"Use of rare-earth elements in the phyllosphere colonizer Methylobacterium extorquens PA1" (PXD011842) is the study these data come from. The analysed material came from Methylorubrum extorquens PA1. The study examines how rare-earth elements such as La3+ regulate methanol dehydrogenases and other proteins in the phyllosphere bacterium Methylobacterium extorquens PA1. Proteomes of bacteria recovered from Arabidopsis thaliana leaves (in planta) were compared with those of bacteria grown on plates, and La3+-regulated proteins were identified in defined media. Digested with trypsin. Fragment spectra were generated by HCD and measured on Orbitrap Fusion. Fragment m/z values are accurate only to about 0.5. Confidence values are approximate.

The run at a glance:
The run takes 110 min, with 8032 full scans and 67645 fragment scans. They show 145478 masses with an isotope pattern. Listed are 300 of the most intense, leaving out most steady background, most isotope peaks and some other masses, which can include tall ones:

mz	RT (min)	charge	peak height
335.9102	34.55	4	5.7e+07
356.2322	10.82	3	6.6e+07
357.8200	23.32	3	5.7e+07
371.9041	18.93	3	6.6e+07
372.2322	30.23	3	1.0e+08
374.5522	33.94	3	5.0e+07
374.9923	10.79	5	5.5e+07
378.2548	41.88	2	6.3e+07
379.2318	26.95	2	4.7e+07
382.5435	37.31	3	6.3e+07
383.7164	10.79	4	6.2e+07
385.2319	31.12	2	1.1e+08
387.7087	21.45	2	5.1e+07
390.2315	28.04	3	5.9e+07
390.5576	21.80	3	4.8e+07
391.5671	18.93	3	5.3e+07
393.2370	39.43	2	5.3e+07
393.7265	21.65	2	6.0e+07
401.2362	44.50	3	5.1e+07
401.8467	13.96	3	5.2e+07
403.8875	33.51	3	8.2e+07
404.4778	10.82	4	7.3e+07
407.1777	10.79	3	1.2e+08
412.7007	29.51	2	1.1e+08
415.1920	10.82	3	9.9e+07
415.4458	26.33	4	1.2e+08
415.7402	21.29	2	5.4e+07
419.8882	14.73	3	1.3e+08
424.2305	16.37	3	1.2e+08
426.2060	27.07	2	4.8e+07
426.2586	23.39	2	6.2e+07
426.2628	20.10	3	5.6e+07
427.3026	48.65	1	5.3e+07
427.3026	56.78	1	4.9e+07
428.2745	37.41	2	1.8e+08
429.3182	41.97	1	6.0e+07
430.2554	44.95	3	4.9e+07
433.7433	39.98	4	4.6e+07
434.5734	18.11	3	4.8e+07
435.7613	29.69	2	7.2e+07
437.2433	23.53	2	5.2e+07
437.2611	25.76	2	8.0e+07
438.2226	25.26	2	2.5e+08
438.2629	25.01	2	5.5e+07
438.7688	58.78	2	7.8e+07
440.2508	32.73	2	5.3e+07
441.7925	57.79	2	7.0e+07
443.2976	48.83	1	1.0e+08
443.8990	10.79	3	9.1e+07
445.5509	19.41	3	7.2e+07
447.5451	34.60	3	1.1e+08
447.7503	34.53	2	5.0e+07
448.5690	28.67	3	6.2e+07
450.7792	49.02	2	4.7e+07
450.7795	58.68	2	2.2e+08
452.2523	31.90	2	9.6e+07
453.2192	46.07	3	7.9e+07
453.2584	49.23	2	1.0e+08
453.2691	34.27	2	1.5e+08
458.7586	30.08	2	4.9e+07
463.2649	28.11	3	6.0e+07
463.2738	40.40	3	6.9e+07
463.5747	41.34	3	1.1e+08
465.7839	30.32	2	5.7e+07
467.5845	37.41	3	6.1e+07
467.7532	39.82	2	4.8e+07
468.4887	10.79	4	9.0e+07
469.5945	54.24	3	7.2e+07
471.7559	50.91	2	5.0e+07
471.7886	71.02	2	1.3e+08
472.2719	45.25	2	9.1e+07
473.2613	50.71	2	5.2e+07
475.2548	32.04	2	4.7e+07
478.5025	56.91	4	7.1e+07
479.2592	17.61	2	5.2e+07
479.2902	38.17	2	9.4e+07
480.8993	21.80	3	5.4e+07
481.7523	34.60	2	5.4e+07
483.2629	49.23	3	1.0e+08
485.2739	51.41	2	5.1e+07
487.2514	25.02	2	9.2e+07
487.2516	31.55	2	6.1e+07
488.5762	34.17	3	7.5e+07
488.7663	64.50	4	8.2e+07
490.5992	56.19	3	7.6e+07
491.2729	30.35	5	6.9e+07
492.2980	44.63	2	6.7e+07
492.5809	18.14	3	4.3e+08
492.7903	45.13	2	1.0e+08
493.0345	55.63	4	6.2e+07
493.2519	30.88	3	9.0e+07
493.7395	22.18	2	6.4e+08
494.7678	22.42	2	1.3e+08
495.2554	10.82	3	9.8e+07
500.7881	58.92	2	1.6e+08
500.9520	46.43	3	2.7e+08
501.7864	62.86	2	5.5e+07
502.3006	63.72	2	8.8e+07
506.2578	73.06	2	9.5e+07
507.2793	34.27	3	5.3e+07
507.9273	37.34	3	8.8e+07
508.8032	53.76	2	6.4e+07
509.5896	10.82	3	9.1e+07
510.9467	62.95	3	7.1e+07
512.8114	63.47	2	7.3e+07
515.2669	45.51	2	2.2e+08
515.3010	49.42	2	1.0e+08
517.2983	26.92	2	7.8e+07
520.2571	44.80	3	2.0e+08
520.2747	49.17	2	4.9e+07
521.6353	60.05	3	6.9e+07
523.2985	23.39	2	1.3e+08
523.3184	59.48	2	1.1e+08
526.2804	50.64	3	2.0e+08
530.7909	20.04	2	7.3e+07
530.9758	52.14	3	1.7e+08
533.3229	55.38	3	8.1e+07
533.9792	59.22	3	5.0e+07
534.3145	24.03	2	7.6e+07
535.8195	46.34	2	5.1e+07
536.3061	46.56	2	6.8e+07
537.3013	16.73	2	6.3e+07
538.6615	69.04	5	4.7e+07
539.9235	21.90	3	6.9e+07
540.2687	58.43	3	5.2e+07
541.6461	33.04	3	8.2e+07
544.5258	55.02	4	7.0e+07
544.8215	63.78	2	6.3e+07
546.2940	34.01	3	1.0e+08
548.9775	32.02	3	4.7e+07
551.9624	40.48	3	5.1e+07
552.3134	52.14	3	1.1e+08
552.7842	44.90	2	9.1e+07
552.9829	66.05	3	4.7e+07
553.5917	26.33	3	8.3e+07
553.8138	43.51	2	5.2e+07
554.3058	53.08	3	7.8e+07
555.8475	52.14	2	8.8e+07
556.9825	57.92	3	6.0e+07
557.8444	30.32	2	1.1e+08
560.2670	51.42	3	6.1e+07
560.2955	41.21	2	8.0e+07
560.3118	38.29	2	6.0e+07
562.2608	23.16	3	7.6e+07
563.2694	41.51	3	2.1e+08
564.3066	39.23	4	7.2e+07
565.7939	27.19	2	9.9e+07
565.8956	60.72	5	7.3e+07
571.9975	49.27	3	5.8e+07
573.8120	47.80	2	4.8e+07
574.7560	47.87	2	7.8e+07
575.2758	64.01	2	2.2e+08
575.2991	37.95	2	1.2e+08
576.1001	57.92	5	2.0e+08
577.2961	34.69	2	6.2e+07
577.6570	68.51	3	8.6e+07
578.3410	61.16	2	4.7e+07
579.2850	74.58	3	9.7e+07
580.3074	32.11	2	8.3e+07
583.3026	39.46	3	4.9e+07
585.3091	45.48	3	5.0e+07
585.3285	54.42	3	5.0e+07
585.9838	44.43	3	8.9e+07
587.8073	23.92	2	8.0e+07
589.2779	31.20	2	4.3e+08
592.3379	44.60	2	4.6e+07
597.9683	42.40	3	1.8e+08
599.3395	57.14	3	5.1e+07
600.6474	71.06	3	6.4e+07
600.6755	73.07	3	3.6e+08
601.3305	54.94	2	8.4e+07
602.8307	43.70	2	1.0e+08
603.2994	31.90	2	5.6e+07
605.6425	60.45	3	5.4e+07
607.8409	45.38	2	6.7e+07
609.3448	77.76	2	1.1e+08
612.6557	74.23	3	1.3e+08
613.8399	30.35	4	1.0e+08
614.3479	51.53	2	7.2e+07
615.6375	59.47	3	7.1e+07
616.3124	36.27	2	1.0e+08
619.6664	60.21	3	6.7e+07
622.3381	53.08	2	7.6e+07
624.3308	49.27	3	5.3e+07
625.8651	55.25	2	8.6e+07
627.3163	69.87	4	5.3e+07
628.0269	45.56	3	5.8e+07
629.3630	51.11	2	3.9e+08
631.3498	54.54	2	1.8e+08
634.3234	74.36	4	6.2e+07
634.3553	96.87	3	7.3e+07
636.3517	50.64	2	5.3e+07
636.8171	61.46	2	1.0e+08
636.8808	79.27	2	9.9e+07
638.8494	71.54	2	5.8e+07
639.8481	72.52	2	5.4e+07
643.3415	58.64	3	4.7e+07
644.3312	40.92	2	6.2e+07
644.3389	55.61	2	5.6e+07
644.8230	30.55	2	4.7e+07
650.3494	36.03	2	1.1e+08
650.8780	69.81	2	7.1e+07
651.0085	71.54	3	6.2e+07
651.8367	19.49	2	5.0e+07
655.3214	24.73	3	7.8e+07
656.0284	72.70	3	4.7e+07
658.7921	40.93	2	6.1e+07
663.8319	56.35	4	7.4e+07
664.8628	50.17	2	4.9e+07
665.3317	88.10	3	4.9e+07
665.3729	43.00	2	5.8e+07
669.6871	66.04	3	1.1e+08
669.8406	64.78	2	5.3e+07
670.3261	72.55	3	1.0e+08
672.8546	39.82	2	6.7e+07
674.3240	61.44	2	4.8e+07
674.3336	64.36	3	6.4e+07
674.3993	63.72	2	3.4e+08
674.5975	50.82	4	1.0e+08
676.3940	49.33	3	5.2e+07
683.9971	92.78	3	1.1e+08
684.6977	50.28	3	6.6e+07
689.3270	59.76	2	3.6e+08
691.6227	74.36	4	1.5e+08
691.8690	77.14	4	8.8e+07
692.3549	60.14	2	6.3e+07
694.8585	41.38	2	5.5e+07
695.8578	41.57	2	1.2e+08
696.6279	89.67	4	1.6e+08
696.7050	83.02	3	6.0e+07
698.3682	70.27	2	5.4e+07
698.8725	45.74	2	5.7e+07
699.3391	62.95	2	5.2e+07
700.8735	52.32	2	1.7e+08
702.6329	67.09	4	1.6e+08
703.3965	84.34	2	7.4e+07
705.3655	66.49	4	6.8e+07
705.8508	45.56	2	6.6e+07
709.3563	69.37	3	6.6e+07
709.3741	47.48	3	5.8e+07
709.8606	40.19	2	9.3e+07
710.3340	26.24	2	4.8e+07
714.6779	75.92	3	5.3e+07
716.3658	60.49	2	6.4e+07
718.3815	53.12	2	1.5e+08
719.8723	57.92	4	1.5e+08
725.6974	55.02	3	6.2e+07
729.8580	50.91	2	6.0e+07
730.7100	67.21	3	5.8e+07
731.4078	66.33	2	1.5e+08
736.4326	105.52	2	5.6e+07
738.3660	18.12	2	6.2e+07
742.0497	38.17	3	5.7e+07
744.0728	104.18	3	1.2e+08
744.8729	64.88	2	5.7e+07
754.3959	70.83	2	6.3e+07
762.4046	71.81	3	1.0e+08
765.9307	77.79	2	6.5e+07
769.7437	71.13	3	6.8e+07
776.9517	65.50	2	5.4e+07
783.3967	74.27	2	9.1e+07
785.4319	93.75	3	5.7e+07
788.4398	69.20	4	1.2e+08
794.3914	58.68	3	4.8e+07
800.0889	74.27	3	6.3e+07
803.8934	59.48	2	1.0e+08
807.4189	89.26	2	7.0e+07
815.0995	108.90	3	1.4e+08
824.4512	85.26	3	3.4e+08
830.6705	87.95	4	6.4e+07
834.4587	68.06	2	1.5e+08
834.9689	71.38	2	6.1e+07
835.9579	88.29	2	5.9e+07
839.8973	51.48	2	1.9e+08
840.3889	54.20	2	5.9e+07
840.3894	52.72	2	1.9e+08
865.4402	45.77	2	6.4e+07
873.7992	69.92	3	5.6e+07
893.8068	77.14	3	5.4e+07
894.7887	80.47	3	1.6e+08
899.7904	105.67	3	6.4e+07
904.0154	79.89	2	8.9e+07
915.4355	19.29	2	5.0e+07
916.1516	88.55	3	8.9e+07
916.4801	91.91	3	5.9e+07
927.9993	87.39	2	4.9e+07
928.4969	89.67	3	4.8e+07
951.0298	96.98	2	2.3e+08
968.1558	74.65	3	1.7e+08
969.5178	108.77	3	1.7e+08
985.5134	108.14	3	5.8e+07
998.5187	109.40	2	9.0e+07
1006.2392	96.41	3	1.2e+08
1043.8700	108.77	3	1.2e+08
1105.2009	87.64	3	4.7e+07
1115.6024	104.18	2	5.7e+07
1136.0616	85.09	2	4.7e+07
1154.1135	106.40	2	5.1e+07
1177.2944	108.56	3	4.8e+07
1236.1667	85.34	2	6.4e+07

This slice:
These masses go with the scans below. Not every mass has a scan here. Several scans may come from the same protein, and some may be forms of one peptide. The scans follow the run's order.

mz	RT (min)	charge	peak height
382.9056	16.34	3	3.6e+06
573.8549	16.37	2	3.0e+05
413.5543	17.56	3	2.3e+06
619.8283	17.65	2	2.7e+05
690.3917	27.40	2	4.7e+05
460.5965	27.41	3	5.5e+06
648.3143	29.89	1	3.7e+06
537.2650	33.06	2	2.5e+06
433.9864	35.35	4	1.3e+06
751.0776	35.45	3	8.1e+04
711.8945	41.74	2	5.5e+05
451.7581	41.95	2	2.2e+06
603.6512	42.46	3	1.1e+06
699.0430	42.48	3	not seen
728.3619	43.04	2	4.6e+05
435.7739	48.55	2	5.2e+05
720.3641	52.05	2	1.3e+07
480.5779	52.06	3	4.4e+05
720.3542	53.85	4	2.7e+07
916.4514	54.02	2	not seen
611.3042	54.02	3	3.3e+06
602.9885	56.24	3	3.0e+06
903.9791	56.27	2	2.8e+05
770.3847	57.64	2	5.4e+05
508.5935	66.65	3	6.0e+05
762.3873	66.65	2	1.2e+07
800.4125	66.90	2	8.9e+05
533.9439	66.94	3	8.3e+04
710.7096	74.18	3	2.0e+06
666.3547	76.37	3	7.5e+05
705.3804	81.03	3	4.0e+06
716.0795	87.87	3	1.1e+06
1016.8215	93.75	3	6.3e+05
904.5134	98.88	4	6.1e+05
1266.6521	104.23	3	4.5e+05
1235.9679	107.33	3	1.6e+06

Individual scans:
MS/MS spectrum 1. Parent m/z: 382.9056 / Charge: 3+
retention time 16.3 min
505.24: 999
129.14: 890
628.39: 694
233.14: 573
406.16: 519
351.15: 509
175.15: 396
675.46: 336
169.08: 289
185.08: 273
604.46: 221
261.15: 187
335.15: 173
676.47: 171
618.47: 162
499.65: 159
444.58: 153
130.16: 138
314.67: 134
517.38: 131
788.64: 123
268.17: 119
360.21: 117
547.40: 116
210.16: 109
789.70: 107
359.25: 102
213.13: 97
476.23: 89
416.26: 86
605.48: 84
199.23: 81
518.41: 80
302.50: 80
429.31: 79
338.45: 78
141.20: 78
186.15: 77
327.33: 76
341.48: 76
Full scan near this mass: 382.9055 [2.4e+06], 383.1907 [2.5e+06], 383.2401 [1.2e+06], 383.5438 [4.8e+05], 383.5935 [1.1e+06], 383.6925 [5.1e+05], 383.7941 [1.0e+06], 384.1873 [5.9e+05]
Fragment assignments:
416.26	y3
517.38	y4
604.46	y5
675.46	y6
338.45	y6++
788.64	y7
444.58	y8++
359.25	b3
129.14	y1-H2O
605.48	y5 isotope
676.47	y6 isotope
Peptide call: MKVIASTLRK (high, 90%)

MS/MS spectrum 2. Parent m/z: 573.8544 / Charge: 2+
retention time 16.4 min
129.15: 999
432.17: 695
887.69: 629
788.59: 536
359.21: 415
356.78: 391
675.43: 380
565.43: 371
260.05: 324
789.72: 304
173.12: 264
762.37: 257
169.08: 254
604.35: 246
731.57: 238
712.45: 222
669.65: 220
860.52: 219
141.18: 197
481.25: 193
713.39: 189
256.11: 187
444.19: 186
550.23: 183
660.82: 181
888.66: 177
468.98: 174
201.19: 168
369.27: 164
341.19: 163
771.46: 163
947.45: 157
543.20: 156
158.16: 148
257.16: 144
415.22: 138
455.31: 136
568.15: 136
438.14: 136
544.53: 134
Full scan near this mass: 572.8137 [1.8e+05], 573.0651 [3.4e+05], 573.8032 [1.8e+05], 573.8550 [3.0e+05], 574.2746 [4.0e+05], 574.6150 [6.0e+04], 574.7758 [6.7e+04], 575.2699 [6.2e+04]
Same neutral mass as scan 1, in a different charge state and at about the same time. Shared peaks include that scan's b3, y5, y6 and y7.
Fragment assignments:
604.35	y5
675.43	y6
788.59	y7
887.69	y8
260.05	b2
359.21	b3
543.20	b5
731.57	b7
129.15	y1-H2O
771.46	y7-NH3
341.19	b3-H2O
455.31	b4-NH3
444.19	a4 or y8++
789.72	y7 isotope
888.66	y8 isotope
Peptide call: MKVIASTLRK (very high, 99%)

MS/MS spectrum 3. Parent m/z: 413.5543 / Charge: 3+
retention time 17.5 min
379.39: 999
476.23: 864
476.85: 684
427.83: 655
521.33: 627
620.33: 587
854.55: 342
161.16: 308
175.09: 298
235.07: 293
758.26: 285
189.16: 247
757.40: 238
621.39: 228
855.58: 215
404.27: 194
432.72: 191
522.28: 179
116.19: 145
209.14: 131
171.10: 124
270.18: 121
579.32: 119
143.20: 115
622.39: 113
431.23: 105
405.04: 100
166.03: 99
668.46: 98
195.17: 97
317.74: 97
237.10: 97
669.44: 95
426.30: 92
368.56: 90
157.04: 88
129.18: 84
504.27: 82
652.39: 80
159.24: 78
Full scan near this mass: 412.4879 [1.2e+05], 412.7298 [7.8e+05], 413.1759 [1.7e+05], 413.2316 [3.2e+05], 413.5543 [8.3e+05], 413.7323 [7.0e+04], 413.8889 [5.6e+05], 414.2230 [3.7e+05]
Fragment assignments:
175.09	y1
521.33	y5
620.33	y6
757.40	y7
379.39	y7++
854.55	y8
427.83	y8++
476.23	y9++
189.16	b2
504.27	y5-NH3
171.10	b2-H2O
270.18	b3-H2O
161.16	a2
522.28	y5 isotope
621.39	y6 isotope
855.58	y8 isotope
Peptide call: TSVPPHVSTGTR (very high, 99%)

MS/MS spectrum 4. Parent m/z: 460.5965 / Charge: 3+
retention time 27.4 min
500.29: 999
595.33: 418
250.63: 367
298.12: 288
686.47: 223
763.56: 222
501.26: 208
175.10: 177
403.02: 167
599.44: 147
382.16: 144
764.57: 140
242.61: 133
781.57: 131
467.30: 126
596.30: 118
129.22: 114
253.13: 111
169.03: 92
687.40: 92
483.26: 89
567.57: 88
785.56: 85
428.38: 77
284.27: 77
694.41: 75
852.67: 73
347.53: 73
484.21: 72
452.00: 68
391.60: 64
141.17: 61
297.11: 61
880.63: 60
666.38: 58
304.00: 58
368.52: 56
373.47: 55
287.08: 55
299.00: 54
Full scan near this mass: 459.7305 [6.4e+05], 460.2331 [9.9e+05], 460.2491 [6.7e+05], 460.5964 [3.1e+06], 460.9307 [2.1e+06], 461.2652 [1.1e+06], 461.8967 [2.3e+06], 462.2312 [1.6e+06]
Fragment assignments:
175.10	y1
304.00	y2
403.02	y3
500.29	y4
250.63	y4++
599.44	y5
686.47	y6
785.56	y7
467.30	b5
595.33	b6
298.12	b6++
694.41	b7
781.57	b8
391.60	b8++
880.63	b9
287.08	y2-NH3
483.26	y4-NH3
382.16	b8-H2O++
501.26	y4 isotope
596.30	b6 isotope
687.40	y6 isotope
Peptide call: AARPAQVSVPVER (very high, 99%)

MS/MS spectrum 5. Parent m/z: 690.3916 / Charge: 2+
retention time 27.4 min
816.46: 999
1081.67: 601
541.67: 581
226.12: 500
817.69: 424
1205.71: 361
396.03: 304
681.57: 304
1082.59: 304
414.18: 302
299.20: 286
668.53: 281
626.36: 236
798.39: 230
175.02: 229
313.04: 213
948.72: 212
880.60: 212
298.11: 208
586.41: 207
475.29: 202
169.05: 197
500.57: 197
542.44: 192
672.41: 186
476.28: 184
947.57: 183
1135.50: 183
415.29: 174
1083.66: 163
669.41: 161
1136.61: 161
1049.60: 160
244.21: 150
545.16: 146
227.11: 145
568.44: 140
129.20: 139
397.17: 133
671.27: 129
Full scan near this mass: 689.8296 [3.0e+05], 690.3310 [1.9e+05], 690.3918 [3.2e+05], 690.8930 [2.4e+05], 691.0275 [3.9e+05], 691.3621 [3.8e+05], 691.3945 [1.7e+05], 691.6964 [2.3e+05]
Fragment assignments:
175.02	y1
1081.67	y10
541.67	y10++
299.20	b3
396.03	b4
880.60	b9
1205.71	b12
681.57	prec-H2O++
1082.59	y10 isotope
Peptide call: AARPAQVSVPVER (high, 90%)

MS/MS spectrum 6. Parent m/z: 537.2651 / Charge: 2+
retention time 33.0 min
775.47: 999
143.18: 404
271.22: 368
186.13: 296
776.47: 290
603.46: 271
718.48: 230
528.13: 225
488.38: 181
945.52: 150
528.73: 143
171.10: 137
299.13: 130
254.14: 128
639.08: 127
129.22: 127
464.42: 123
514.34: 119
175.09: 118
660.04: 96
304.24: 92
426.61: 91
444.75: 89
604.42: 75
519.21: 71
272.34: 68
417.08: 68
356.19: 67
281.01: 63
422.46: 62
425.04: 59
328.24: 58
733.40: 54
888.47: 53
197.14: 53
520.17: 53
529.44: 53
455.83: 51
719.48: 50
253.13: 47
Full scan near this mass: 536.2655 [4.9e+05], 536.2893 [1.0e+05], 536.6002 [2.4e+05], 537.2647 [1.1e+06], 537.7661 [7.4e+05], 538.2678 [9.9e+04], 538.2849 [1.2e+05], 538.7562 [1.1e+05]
Fragment assignments:
175.09	y1
304.24	y2
417.08	y3
488.38	y4
603.46	y5
718.48	y6
775.47	y7
888.47	y8
444.75	y8++
945.52	y9
129.22	b2
186.13	b3
299.13	b4
356.19	b5
464.42	y9-H2O++
271.22	a4
328.24	a5
528.13	prec-H2O++
604.42	y5 isotope
719.48	y6 isotope
776.47	y7 isotope
Peptide call: GAGLGDDAIER (very high, 99%)

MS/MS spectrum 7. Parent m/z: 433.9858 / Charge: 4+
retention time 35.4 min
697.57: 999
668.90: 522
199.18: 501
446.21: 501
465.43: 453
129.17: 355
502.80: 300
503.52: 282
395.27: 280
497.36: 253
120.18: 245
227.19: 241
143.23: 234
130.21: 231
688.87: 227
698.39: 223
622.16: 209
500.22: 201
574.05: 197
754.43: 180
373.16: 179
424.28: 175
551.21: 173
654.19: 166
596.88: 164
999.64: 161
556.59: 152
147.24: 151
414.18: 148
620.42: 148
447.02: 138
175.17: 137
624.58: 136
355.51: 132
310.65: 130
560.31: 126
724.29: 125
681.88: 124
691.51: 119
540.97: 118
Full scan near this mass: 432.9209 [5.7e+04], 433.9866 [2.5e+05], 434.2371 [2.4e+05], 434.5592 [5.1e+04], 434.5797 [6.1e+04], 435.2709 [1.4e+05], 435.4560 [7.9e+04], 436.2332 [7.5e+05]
Fragment assignments:
147.24	y1
395.27	y3
654.19	y6
620.42	y11++
414.18	y11+++
668.90	y12++
446.21	y12+++
697.57	y13++
465.43	y13+++
502.80	y14+++
227.19	b2
551.21	b6
129.17	y1-H2O
199.18	a2
120.18	Imm-F
Peptide call: LLLGPGRKDESGDFTK (very high, 99%)

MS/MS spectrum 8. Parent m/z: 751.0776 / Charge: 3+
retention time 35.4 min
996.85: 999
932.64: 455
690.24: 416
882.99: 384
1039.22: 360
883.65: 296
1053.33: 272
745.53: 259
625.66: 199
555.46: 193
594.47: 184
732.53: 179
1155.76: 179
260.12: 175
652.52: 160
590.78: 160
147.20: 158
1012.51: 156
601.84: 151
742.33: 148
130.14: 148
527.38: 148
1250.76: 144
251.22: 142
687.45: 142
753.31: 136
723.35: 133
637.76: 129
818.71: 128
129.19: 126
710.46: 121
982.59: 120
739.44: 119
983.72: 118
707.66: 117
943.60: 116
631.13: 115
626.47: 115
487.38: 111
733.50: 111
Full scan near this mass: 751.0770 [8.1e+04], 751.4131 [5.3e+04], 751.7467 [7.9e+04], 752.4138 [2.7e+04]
Fragment assignments:
147.20	y1
260.12	y2
487.38	y4
594.47	b6
707.66	b7
690.24	b13++
527.38	b15+++
818.71	b16++
882.99	b17++
932.64	b18++
996.85	b19++
1053.33	b20++
130.14	y1-NH3
1039.22	y20-H2O++
129.19	a1 or y1-H2O
1012.51	y19++ or y9-NH3
Peptide call: RAPAVVIQGSNEREAGEVQIK (high, 90%)

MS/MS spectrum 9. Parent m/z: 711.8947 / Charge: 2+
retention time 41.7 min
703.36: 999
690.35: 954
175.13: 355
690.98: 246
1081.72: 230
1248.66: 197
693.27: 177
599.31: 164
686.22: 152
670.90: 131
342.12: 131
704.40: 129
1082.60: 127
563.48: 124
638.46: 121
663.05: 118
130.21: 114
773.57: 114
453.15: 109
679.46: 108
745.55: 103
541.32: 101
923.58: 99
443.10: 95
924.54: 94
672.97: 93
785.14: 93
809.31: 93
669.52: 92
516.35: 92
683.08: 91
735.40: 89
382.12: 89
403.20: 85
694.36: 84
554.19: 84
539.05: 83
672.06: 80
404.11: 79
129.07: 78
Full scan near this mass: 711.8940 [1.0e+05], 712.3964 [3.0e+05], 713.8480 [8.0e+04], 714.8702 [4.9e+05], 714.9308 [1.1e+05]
Compared with scan 5, this peptide measures about 43.01 Da heavier. Recurring here: that scan's y1, y10 and y10++. Shifted by that mass: that scan's b3 to 342.12, b9 to 923.58, b12 to 1248.66.
Fragment assignments:
175.13	y1
403.20	y3
599.31	y5
686.22	y6
1081.72	y10
541.32	y10++
342.12	b3
638.46	b6
923.58	b9
1248.66	b12
703.36	prec-H2O++
1082.60	y10 isotope
Peptide call: (+43.01)-AARPAQVSVPVER (moderate, 70%); else something else (very low, 30%)

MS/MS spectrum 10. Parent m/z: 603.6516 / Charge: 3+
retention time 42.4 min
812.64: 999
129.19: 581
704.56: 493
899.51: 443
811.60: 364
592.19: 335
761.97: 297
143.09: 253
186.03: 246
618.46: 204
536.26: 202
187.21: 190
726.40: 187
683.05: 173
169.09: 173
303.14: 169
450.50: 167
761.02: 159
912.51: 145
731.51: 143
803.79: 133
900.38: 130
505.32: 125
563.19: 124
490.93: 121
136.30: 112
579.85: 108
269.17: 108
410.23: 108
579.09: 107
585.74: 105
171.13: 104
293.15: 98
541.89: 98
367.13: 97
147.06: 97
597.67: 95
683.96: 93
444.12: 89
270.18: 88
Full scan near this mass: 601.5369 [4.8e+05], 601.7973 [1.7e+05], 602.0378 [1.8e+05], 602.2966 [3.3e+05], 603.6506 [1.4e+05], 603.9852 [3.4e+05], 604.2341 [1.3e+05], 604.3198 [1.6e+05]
Fragment assignments:
147.06	y1
303.14	y3
505.32	y5
618.46	y6
731.51	y7
899.51	y9
450.50	y9++
683.05	y13++
726.40	y14++
761.97	y15++
812.64	y16++
186.03	b2
129.19	y1-H2O
169.09	b2-NH3
269.17	b3-H2O
136.30	Imm-Y
900.38	y9 isotope
Peptide call: GQTASSSYKPALLSN(+0.98)GVK (very high, 98%)

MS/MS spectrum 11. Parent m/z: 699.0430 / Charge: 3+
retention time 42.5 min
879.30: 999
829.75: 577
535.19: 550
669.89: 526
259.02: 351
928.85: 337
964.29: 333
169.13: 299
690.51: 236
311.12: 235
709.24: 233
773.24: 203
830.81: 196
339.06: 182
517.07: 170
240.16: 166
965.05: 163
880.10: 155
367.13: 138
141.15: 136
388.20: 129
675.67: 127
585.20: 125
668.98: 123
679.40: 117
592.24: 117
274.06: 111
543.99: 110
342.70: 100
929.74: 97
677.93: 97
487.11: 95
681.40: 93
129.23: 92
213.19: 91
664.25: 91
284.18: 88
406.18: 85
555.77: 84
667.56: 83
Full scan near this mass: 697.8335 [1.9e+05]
Fragment assignments:
388.20	y3
709.24	y13++
773.24	y14++
829.75	y15++
879.30	y16++
928.85	y17++
964.29	y18++
169.13	b2
240.16	b3
339.06	b4
679.40	b7
667.56	b13-H2O++
141.15	a2
Peptide call: APAVVIQGSNEREAGEVQIK (high, 90%)

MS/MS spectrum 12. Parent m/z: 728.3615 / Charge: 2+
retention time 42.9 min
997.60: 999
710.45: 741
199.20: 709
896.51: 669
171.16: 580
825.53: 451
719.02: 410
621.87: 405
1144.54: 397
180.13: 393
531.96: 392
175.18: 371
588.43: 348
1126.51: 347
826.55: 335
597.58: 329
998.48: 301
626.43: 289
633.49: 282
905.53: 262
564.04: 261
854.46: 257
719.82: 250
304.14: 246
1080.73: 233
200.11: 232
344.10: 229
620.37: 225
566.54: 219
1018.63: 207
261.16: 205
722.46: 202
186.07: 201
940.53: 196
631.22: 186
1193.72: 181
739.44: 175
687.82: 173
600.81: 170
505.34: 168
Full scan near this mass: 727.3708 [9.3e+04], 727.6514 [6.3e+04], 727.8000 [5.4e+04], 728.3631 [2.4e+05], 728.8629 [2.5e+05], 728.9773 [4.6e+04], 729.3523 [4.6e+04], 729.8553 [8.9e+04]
Fragment assignments:
175.18	y1
304.14	y2
566.54	y4
710.45	y6
825.53	y7
896.51	y8
997.60	y9
1144.54	y10
199.20	b2
564.04	y10-H2O++
620.37	y11-H2O++
171.16	a2
998.48	y9 isotope
Peptide call: VVIM(+15.99)TADGSYVER (very high, 99%)

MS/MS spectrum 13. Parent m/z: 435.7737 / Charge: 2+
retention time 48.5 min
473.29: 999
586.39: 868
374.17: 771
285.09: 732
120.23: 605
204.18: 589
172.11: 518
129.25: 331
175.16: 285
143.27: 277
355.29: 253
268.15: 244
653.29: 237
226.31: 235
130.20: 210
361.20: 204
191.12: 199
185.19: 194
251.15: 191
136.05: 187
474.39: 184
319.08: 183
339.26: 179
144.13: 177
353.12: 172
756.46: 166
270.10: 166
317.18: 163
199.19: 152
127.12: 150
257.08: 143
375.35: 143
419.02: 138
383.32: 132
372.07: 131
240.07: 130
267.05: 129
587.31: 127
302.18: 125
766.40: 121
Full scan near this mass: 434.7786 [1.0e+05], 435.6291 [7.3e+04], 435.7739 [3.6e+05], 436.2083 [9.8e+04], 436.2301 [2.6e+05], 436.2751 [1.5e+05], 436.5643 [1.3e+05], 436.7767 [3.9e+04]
Fragment assignments:
204.18	y2
317.18	y3
374.17	y4
473.29	y5
586.39	y6
756.46	y8
172.11	b2
285.09	b3
267.05	b3-H2O
268.15	b3-NH3
257.08	a3
375.35	y4 isotope
474.39	y5 isotope
587.31	y6 isotope
Peptide call: NGLIVGIGK (very high, 99%)

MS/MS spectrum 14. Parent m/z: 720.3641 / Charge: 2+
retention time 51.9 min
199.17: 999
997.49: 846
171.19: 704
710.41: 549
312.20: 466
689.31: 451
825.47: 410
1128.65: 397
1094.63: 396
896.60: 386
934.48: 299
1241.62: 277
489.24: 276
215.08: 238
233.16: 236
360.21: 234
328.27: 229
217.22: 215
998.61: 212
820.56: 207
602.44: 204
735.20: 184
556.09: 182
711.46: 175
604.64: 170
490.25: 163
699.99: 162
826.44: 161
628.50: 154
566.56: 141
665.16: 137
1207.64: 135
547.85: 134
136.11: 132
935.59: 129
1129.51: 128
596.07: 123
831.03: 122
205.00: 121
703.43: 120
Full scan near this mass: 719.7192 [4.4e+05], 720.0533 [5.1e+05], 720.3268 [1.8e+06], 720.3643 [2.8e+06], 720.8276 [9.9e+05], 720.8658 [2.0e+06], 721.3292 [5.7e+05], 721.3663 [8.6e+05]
Compared with scan 12, this peptide measures about 15.99 Da lighter. The peaks in common include scan 12's b2, y6, y7, y8 and y9. Shifted by that mass: that scan's y10 to 1128.65.
Fragment assignments:
710.41	y6
825.47	y7
896.60	y8
997.49	y9
1128.65	y10
1241.62	y11
199.17	b2
312.20	b3
171.19	a2
136.11	Imm-Y
826.44	y7 isotope
998.61	y9 isotope
1129.51	y10 isotope
Peptide call: VVIMTADGSYVER (very high, 99%)

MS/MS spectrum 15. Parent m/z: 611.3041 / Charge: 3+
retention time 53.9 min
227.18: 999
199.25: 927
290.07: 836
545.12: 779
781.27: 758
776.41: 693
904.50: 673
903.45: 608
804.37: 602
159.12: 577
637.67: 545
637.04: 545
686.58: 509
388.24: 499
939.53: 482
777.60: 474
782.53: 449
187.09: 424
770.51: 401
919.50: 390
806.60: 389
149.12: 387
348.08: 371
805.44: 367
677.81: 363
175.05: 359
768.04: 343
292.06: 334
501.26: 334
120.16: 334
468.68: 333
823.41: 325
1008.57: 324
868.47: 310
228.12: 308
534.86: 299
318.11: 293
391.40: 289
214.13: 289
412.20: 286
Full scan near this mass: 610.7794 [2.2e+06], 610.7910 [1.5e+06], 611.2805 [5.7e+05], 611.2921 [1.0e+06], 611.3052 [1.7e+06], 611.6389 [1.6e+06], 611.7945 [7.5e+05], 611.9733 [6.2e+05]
Fragment assignments:
175.05	y1
290.07	y2
781.27	y7
391.40	y7++
868.47	y8
939.53	y9
534.86	y10++
637.04	y12++
686.58	y13++
768.04	y14++
227.18	b2
199.25	a2
120.16	Imm-F
Peptide call: ILAYVGFEASPHEGADR (very high, 99%)

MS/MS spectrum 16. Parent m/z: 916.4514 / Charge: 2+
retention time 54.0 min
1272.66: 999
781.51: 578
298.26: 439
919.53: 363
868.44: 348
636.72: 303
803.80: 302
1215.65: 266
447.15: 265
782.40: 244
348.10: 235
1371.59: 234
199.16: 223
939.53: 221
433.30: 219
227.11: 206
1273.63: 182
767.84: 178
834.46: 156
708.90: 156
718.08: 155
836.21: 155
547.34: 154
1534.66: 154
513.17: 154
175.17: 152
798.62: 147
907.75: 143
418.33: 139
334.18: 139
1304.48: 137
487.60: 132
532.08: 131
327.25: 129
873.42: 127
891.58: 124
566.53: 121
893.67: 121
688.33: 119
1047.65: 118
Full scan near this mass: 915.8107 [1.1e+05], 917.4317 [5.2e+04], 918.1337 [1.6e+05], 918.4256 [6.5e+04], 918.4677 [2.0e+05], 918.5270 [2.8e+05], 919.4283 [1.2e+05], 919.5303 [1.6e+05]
Same neutral mass as scan 15, at another charge and at about the same time. Recurring here: scan 15's b2, y1, y7, y8, y9, y12++ and y14++.
Fragment assignments:
175.17	y1
418.33	y4
547.34	y5
781.51	y7
868.44	y8
939.53	y9
1215.65	y11
1272.66	y12
636.72	y12++
1371.59	y13
1534.66	y14
767.84	y14++
803.80	y15++
227.11	b2
298.26	b3
893.67	b8
199.16	a2
433.30	a4
907.75	prec-H2O++
782.40	y7 isotope
1273.63	y12 isotope
Peptide call: ILAYVGFEASPHEGADR (very high, 99%)

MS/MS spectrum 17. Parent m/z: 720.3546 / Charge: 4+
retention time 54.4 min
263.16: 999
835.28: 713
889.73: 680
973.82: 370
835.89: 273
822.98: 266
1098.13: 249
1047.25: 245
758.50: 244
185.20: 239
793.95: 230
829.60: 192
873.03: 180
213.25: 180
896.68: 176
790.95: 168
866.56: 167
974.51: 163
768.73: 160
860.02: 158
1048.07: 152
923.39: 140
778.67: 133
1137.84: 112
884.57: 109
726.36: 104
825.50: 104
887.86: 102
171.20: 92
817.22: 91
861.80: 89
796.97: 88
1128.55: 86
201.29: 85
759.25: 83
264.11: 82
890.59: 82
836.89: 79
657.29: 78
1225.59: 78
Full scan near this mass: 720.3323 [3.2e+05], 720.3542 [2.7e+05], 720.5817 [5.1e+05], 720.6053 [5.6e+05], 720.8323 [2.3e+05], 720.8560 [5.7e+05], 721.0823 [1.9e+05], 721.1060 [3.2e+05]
Fragment assignments: none
Peptide call: no confident match

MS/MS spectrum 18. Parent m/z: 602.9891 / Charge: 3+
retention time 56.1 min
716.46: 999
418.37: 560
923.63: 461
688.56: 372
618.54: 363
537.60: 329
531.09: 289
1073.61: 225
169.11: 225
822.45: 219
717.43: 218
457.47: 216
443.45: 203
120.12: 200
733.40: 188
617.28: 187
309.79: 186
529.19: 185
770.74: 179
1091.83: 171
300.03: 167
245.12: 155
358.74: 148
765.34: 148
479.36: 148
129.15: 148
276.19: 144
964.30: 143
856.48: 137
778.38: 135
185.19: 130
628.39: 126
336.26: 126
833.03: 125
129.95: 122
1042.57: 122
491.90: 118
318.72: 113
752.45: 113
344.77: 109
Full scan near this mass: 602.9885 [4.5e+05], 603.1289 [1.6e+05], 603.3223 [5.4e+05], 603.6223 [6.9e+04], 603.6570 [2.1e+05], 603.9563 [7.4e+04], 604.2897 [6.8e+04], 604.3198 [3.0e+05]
Fragment assignments:
418.37	y4
618.54	y6
765.34	y7
822.45	y8
923.63	y9
1091.83	y11
752.45	y15++
617.28	b5
716.46	b6
358.74	b6++
1042.57	b10
245.12	y2-NH3
537.60	y11-H2O++
276.19	a2
120.12	Imm-F
717.43	b6 isotope
Peptide call: FRSEPVPATGFSIGVSR (very high, 99%)

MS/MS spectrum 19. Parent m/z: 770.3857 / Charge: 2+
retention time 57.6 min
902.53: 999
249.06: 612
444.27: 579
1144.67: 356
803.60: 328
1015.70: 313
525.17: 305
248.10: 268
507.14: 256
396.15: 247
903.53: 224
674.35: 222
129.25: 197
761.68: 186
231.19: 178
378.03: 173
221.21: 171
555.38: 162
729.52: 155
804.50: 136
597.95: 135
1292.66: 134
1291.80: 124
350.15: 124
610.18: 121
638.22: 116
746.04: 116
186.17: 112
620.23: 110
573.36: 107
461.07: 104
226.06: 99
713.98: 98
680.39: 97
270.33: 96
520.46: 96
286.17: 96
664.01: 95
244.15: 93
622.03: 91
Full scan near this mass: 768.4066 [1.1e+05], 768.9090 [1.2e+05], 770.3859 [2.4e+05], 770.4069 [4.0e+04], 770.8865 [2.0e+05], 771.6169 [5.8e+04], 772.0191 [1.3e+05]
Fragment assignments:
248.10	y2
444.27	y4
573.36	y5
674.35	y6
803.60	y7
902.53	y8
1015.70	y9
1144.67	y10
1291.80	y11
249.06	b2
396.15	b3
525.17	b4
638.22	b5
1292.66	b11
555.38	y5-H2O
378.03	b3-H2O
507.14	b4-H2O
620.23	b5-H2O
221.21	a2
231.19	y2-NH3 or b2-H2O
761.68	prec-H2O++
804.50	y7 isotope
903.53	y8 isotope
Peptide call: M(+15.99)TFEIVETEPVTK (very high, 99%)

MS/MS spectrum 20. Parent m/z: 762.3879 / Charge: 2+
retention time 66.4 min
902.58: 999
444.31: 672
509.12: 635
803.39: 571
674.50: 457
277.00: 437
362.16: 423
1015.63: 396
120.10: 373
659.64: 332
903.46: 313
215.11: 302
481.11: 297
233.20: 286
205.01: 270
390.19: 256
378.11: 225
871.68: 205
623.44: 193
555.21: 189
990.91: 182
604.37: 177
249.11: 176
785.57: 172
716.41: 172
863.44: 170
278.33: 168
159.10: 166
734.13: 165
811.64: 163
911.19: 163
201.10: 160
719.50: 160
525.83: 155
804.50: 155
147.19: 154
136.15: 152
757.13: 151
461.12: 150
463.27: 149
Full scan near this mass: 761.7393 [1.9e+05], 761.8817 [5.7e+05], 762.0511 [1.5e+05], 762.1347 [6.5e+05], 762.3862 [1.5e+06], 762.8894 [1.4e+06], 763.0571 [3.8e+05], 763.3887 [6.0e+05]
Relative to scan 19, the neutral mass is about 16.00 Da lighter. The peaks in common include that scan's y4, y6, y7, y8 and y9. Shifted by that mass: scan 19's b2 to 233.20, b4 to 509.12.
Fragment assignments:
147.19	y1
444.31	y4
674.50	y6
803.39	y7
902.58	y8
1015.63	y9
233.20	b2
509.12	b4
215.11	b2-H2O
362.16	b3-H2O
604.37	b5-H2O
205.01	a2
120.10	Imm-F
804.50	y7 isotope
903.46	y8 isotope
Peptide call: MTFEIVETEPVTK (very high, 99%)

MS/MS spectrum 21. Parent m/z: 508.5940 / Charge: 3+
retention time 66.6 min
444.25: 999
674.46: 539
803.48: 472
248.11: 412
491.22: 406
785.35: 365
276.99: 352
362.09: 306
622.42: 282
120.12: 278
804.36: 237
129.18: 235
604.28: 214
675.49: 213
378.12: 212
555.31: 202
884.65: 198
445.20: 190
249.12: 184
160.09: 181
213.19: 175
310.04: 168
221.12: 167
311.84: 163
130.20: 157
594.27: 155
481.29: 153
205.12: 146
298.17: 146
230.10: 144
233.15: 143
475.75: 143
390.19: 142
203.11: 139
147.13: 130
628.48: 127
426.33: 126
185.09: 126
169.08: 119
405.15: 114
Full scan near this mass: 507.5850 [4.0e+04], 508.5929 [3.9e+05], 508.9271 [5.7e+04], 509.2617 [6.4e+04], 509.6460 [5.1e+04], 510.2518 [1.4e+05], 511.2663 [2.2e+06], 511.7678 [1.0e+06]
The same neutral mass as scan 20, in a different charge state and at about the same time. Shared peaks include that scan's b2, y1, y4, y6 and y7.
Fragment assignments:
147.13	y1
248.11	y2
444.25	y4
674.46	y6
803.48	y7
233.15	b2
622.42	b5
129.18	y1-H2O
555.31	y5-H2O
362.09	b3-H2O
491.22	b4-H2O
604.28	b5-H2O
205.12	a2
481.29	a4
120.12	Imm-F
445.20	y4 isotope
675.49	y6 isotope
804.36	y7 isotope
Peptide call: MTFEIVETEPVTK (very high, 99%)

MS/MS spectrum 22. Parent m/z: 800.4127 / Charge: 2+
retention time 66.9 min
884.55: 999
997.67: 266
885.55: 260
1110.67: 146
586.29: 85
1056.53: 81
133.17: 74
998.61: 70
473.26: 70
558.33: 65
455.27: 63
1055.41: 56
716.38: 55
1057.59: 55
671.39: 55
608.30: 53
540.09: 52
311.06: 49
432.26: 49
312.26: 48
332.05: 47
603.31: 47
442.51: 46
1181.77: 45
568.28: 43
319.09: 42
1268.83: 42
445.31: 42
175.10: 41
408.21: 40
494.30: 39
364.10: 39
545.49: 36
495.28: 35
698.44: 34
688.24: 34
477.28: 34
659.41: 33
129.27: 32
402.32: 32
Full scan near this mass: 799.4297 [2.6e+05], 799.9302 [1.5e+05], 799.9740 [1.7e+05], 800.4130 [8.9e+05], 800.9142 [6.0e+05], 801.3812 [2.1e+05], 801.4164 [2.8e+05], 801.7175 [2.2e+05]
Fragment assignments:
175.10	y1
545.49	y4
884.55	y7
997.67	y8
1110.67	y9
1181.77	y10
1268.83	y11
332.05	b3
603.31	b6
716.38	b7
1055.41	b10
473.26	b5-NH3
586.29	b6-NH3
698.44	b7-H2O
885.55	y7 isotope
998.61	y8 isotope
Peptide call: GNC(+57.02)SALLPIEEQIR (very high, 99%)

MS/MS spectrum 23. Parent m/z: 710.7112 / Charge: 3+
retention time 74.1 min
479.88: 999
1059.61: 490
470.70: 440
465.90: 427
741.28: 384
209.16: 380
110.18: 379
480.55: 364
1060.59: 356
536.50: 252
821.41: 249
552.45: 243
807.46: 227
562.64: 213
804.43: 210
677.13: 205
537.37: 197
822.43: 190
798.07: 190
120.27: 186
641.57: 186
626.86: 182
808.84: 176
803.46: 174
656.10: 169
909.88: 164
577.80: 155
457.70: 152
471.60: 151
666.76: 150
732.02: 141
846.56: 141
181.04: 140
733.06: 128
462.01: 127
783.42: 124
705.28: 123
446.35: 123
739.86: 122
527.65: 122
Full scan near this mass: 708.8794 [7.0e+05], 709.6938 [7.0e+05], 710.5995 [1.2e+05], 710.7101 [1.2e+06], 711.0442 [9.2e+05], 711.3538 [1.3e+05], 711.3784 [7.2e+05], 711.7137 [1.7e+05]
Fragment assignments:
1059.61	y9
209.16	b2
552.45	b5
821.41	b8
479.88	b9++
536.50	b10++
677.13	b13++
626.86	b17+++
803.46	b8-H2O
732.02	b14-H2O++
181.04	a2
577.80	b16+++ or y10-H2O++
641.57	b12++ or y17+++
741.28	b14++ or y13++
110.18	Imm-H
120.27	Imm-F
1060.59	y9 isotope
Peptide call: HATIEPATHLPLAQLHFFS (very high, 99%)

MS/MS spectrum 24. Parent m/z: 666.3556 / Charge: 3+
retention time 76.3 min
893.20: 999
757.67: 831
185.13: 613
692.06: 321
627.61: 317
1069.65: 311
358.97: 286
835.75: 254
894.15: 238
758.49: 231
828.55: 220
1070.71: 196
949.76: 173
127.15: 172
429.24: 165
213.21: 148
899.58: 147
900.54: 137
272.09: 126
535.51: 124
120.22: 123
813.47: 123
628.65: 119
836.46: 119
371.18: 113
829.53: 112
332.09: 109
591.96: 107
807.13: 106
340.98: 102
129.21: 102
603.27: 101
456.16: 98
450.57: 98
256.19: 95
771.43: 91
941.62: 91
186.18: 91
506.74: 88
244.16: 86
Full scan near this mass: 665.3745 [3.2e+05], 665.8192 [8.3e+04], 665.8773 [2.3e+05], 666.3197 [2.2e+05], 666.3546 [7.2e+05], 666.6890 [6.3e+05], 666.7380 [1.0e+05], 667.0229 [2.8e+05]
Fragment assignments:
771.43	y7
828.55	y8
899.58	y9
450.57	y9++
506.74	y10++
1069.65	y11
535.51	y11++
591.96	y12++
627.61	y13++
692.06	y14++
757.67	y15++
807.13	y16++
835.75	y17++
893.20	y18++
949.76	y19++
213.21	b2
185.13	a2
829.53	y8 isotope
1070.71	y11 isotope
Peptide call: VLDGVMEAIGLAGPDKAGQR (very high, 99%)

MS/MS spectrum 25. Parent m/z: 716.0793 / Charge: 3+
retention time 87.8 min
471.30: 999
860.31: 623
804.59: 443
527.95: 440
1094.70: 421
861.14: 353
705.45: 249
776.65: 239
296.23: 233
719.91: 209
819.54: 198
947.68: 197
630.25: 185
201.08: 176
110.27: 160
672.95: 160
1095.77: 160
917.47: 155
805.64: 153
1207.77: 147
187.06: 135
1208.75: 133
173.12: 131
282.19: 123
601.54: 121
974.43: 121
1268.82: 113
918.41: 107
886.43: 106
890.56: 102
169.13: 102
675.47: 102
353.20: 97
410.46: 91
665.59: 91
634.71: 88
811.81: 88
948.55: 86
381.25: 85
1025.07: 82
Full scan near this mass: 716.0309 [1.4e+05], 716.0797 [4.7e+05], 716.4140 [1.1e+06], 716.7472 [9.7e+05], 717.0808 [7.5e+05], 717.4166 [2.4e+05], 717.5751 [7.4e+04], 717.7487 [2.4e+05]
Fragment assignments:
675.47	y7
634.71	y13++
811.81	y17++
860.31	y18++
917.47	y19++
201.08	b2
630.25	b13++
187.06	y2-NH3
296.23	b3-H2O
173.12	a2
110.27	Imm-H
Peptide call: VTINPAIVAGVSHVIGSVEVGK (high, 90%)

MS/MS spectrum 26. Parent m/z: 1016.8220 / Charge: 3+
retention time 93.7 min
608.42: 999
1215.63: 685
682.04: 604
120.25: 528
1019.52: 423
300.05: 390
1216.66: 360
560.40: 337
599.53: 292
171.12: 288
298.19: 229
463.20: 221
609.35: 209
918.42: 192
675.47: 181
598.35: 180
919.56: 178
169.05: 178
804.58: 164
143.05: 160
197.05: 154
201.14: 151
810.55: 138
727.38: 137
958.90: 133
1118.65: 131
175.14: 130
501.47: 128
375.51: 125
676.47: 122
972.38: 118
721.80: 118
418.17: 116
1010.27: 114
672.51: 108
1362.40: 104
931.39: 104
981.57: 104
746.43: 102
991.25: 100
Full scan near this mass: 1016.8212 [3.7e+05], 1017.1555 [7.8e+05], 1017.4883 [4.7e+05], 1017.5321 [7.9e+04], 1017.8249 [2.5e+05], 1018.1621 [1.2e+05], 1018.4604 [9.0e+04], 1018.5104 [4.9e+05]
Fragment assignments:
175.14	y1
560.40	y5
675.47	y6
804.58	y7
918.42	y8
1019.52	y9
1118.65	y10
1215.63	y11
608.42	y11++
682.04	y12++
171.12	b2
300.05	b3
463.20	b4
727.38	b6
672.51	b12++
143.05	a2
598.35	a5
120.25	Imm-F
1216.66	y11 isotope
Peptide call: GLEYYTGPVYEAELTFPVTNEDGQTVR (very high, 99%)

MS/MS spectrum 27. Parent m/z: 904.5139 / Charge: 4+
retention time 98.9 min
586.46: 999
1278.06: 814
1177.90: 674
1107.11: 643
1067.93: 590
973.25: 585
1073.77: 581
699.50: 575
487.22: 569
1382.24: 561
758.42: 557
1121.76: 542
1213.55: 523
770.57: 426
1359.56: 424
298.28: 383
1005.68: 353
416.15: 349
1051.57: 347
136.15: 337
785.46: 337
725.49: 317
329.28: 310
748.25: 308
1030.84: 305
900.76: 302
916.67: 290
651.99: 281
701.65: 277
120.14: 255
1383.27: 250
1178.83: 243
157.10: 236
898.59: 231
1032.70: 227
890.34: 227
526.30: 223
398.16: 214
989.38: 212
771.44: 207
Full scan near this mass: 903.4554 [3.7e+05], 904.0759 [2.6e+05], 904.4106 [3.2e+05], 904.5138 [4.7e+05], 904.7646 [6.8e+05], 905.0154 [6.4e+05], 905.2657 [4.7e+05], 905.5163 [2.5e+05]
Fragment assignments:
416.15	y3
487.22	y4
586.46	y5
699.50	y6
770.57	y7
898.59	y8
1051.57	y18++
1382.24	y25++
1030.84	y29+++
1073.77	y30+++
298.28	b3
526.30	b5
725.49	b8
651.99	b14++
701.65	b15++
1177.90	b23++
1213.55	b24++
1278.06	b25++
1359.56	b26++
973.25	b28+++
157.10	a2 or y1-H2O
136.15	Imm-Y
771.44	y7 isotope
Peptide call: SPLVEGAAKPGPVVVLVLDRENIAEYQALVAQLR (very high, 99%)

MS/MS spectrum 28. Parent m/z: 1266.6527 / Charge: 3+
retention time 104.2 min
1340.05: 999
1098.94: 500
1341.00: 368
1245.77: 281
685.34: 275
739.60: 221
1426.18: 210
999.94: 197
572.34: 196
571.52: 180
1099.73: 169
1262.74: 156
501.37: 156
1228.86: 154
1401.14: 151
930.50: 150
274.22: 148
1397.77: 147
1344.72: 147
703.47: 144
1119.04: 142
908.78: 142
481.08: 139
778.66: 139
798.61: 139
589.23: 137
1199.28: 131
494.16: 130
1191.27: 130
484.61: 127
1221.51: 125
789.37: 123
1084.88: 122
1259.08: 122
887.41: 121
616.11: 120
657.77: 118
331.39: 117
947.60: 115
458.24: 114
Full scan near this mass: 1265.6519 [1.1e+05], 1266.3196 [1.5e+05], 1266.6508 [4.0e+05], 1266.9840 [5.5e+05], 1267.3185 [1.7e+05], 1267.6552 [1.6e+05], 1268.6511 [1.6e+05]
Fragment assignments:
930.50	y10
657.77	y13++
999.94	y19++
1098.94	y21++
1340.05	y26++
Peptide call: GGMISWAIMGDPNASLPTPQPVVYRPMFGALGPAVAK picked at isotope +1 (very low, 25%); else GGMISWAIMGDPNASLPTPQ(+0.98)PVVYRPMFGALGPAVAK (very low, 10%); else something else (moderate, 65%)

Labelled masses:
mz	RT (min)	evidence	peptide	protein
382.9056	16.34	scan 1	MKVIASTLRK	efp
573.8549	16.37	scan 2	MKVIASTLRK	efp
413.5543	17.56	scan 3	TSVPPHVSTGTR	efp
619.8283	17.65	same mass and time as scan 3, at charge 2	TSVPPHVSTGTR	efp
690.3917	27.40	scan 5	AARPAQVSVPVER	hisS
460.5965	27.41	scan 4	AARPAQVSVPVER	hisS
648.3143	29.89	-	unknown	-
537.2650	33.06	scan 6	GAGLGDDAIER	hisS
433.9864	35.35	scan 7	LLLGPGRKDESGDFTK	hisS
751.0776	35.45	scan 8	RAPAVVIQGSNEREAGEVQIK	hisS
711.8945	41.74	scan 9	(+43.01)-AARPAQVSVPVER (uncertain)	hisS, if the peptide is right
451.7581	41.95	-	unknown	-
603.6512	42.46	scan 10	GQTASSSYKPALLSN(+0.98)GVK	efp
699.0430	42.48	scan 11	APAVVIQGSNEREAGEVQIK	hisS
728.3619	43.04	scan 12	VVIM(+15.99)TADGSYVER	efp
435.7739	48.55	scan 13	NGLIVGIGK	ureC
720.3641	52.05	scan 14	VVIMTADGSYVER	efp
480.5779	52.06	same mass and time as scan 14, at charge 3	VVIMTADGSYVER	efp
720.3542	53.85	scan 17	unknown	-
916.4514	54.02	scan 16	ILAYVGFEASPHEGADR	hisS
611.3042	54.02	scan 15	ILAYVGFEASPHEGADR	hisS
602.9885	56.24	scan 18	FRSEPVPATGFSIGVSR	hisS
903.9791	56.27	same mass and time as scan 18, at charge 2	FRSEPVPATGFSIGVSR	hisS
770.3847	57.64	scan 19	M(+15.99)TFEIVETEPVTK	efp
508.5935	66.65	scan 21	MTFEIVETEPVTK	efp
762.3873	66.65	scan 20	MTFEIVETEPVTK	efp
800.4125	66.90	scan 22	GNC(+57.02)SALLPIEEQIR	ureC
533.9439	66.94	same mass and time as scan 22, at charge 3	GNC(+57.02)SALLPIEEQIR	ureC
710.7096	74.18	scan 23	HATIEPATHLPLAQLHFFS	ureC
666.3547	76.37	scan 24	VLDGVMEAIGLAGPDKAGQR	hisS
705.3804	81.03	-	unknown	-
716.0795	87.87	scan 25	VTINPAIVAGVSHVIGSVEVGK	ureC
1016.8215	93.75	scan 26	GLEYYTGPVYEAELTFPVTNEDGQTVR	hisS
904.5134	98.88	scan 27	SPLVEGAAKPGPVVVLVLDRENIAEYQALVAQLR	hisS
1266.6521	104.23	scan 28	GGMISWAIMGDPNASLPTPQPVVYRPMFGALGPAVAK picked at isotope +1 (only a guess)	ureC, if the peptide is right
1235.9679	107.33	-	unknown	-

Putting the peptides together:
- Scans 1, 2, 3, 10, 12, 14, 19, 20 and 21: 5 peptides of Elongation factor P (efp, B7KT38, Methylorubrum extorquens). These scans cover residues 1-10 and 130-185 of its 188 residues.
- Scans 4, 5, 6, 7, 8, 11, 15, 16, 18, 24, 26 and 27: 10 peptides of Histidine--tRNA ligase (hisS, A0AAX3WJ73, Methylorubrum extorquens). These scans cover residues 173-192, 212-255, 309-335, 352-368, 378-411, 437-457 and 477-489 of its 503 residues. Scan 9 may belong here too.
- Scans 13, 22, 23 and 25: 4 peptides of Urease subunit alpha (ureC, A0A2N9AVL5, Methylorubrum extorquens). These scans cover residues 93-101, 202-215, 412-433 and 554-572 of its 572 residues. Scan 28 may belong here too.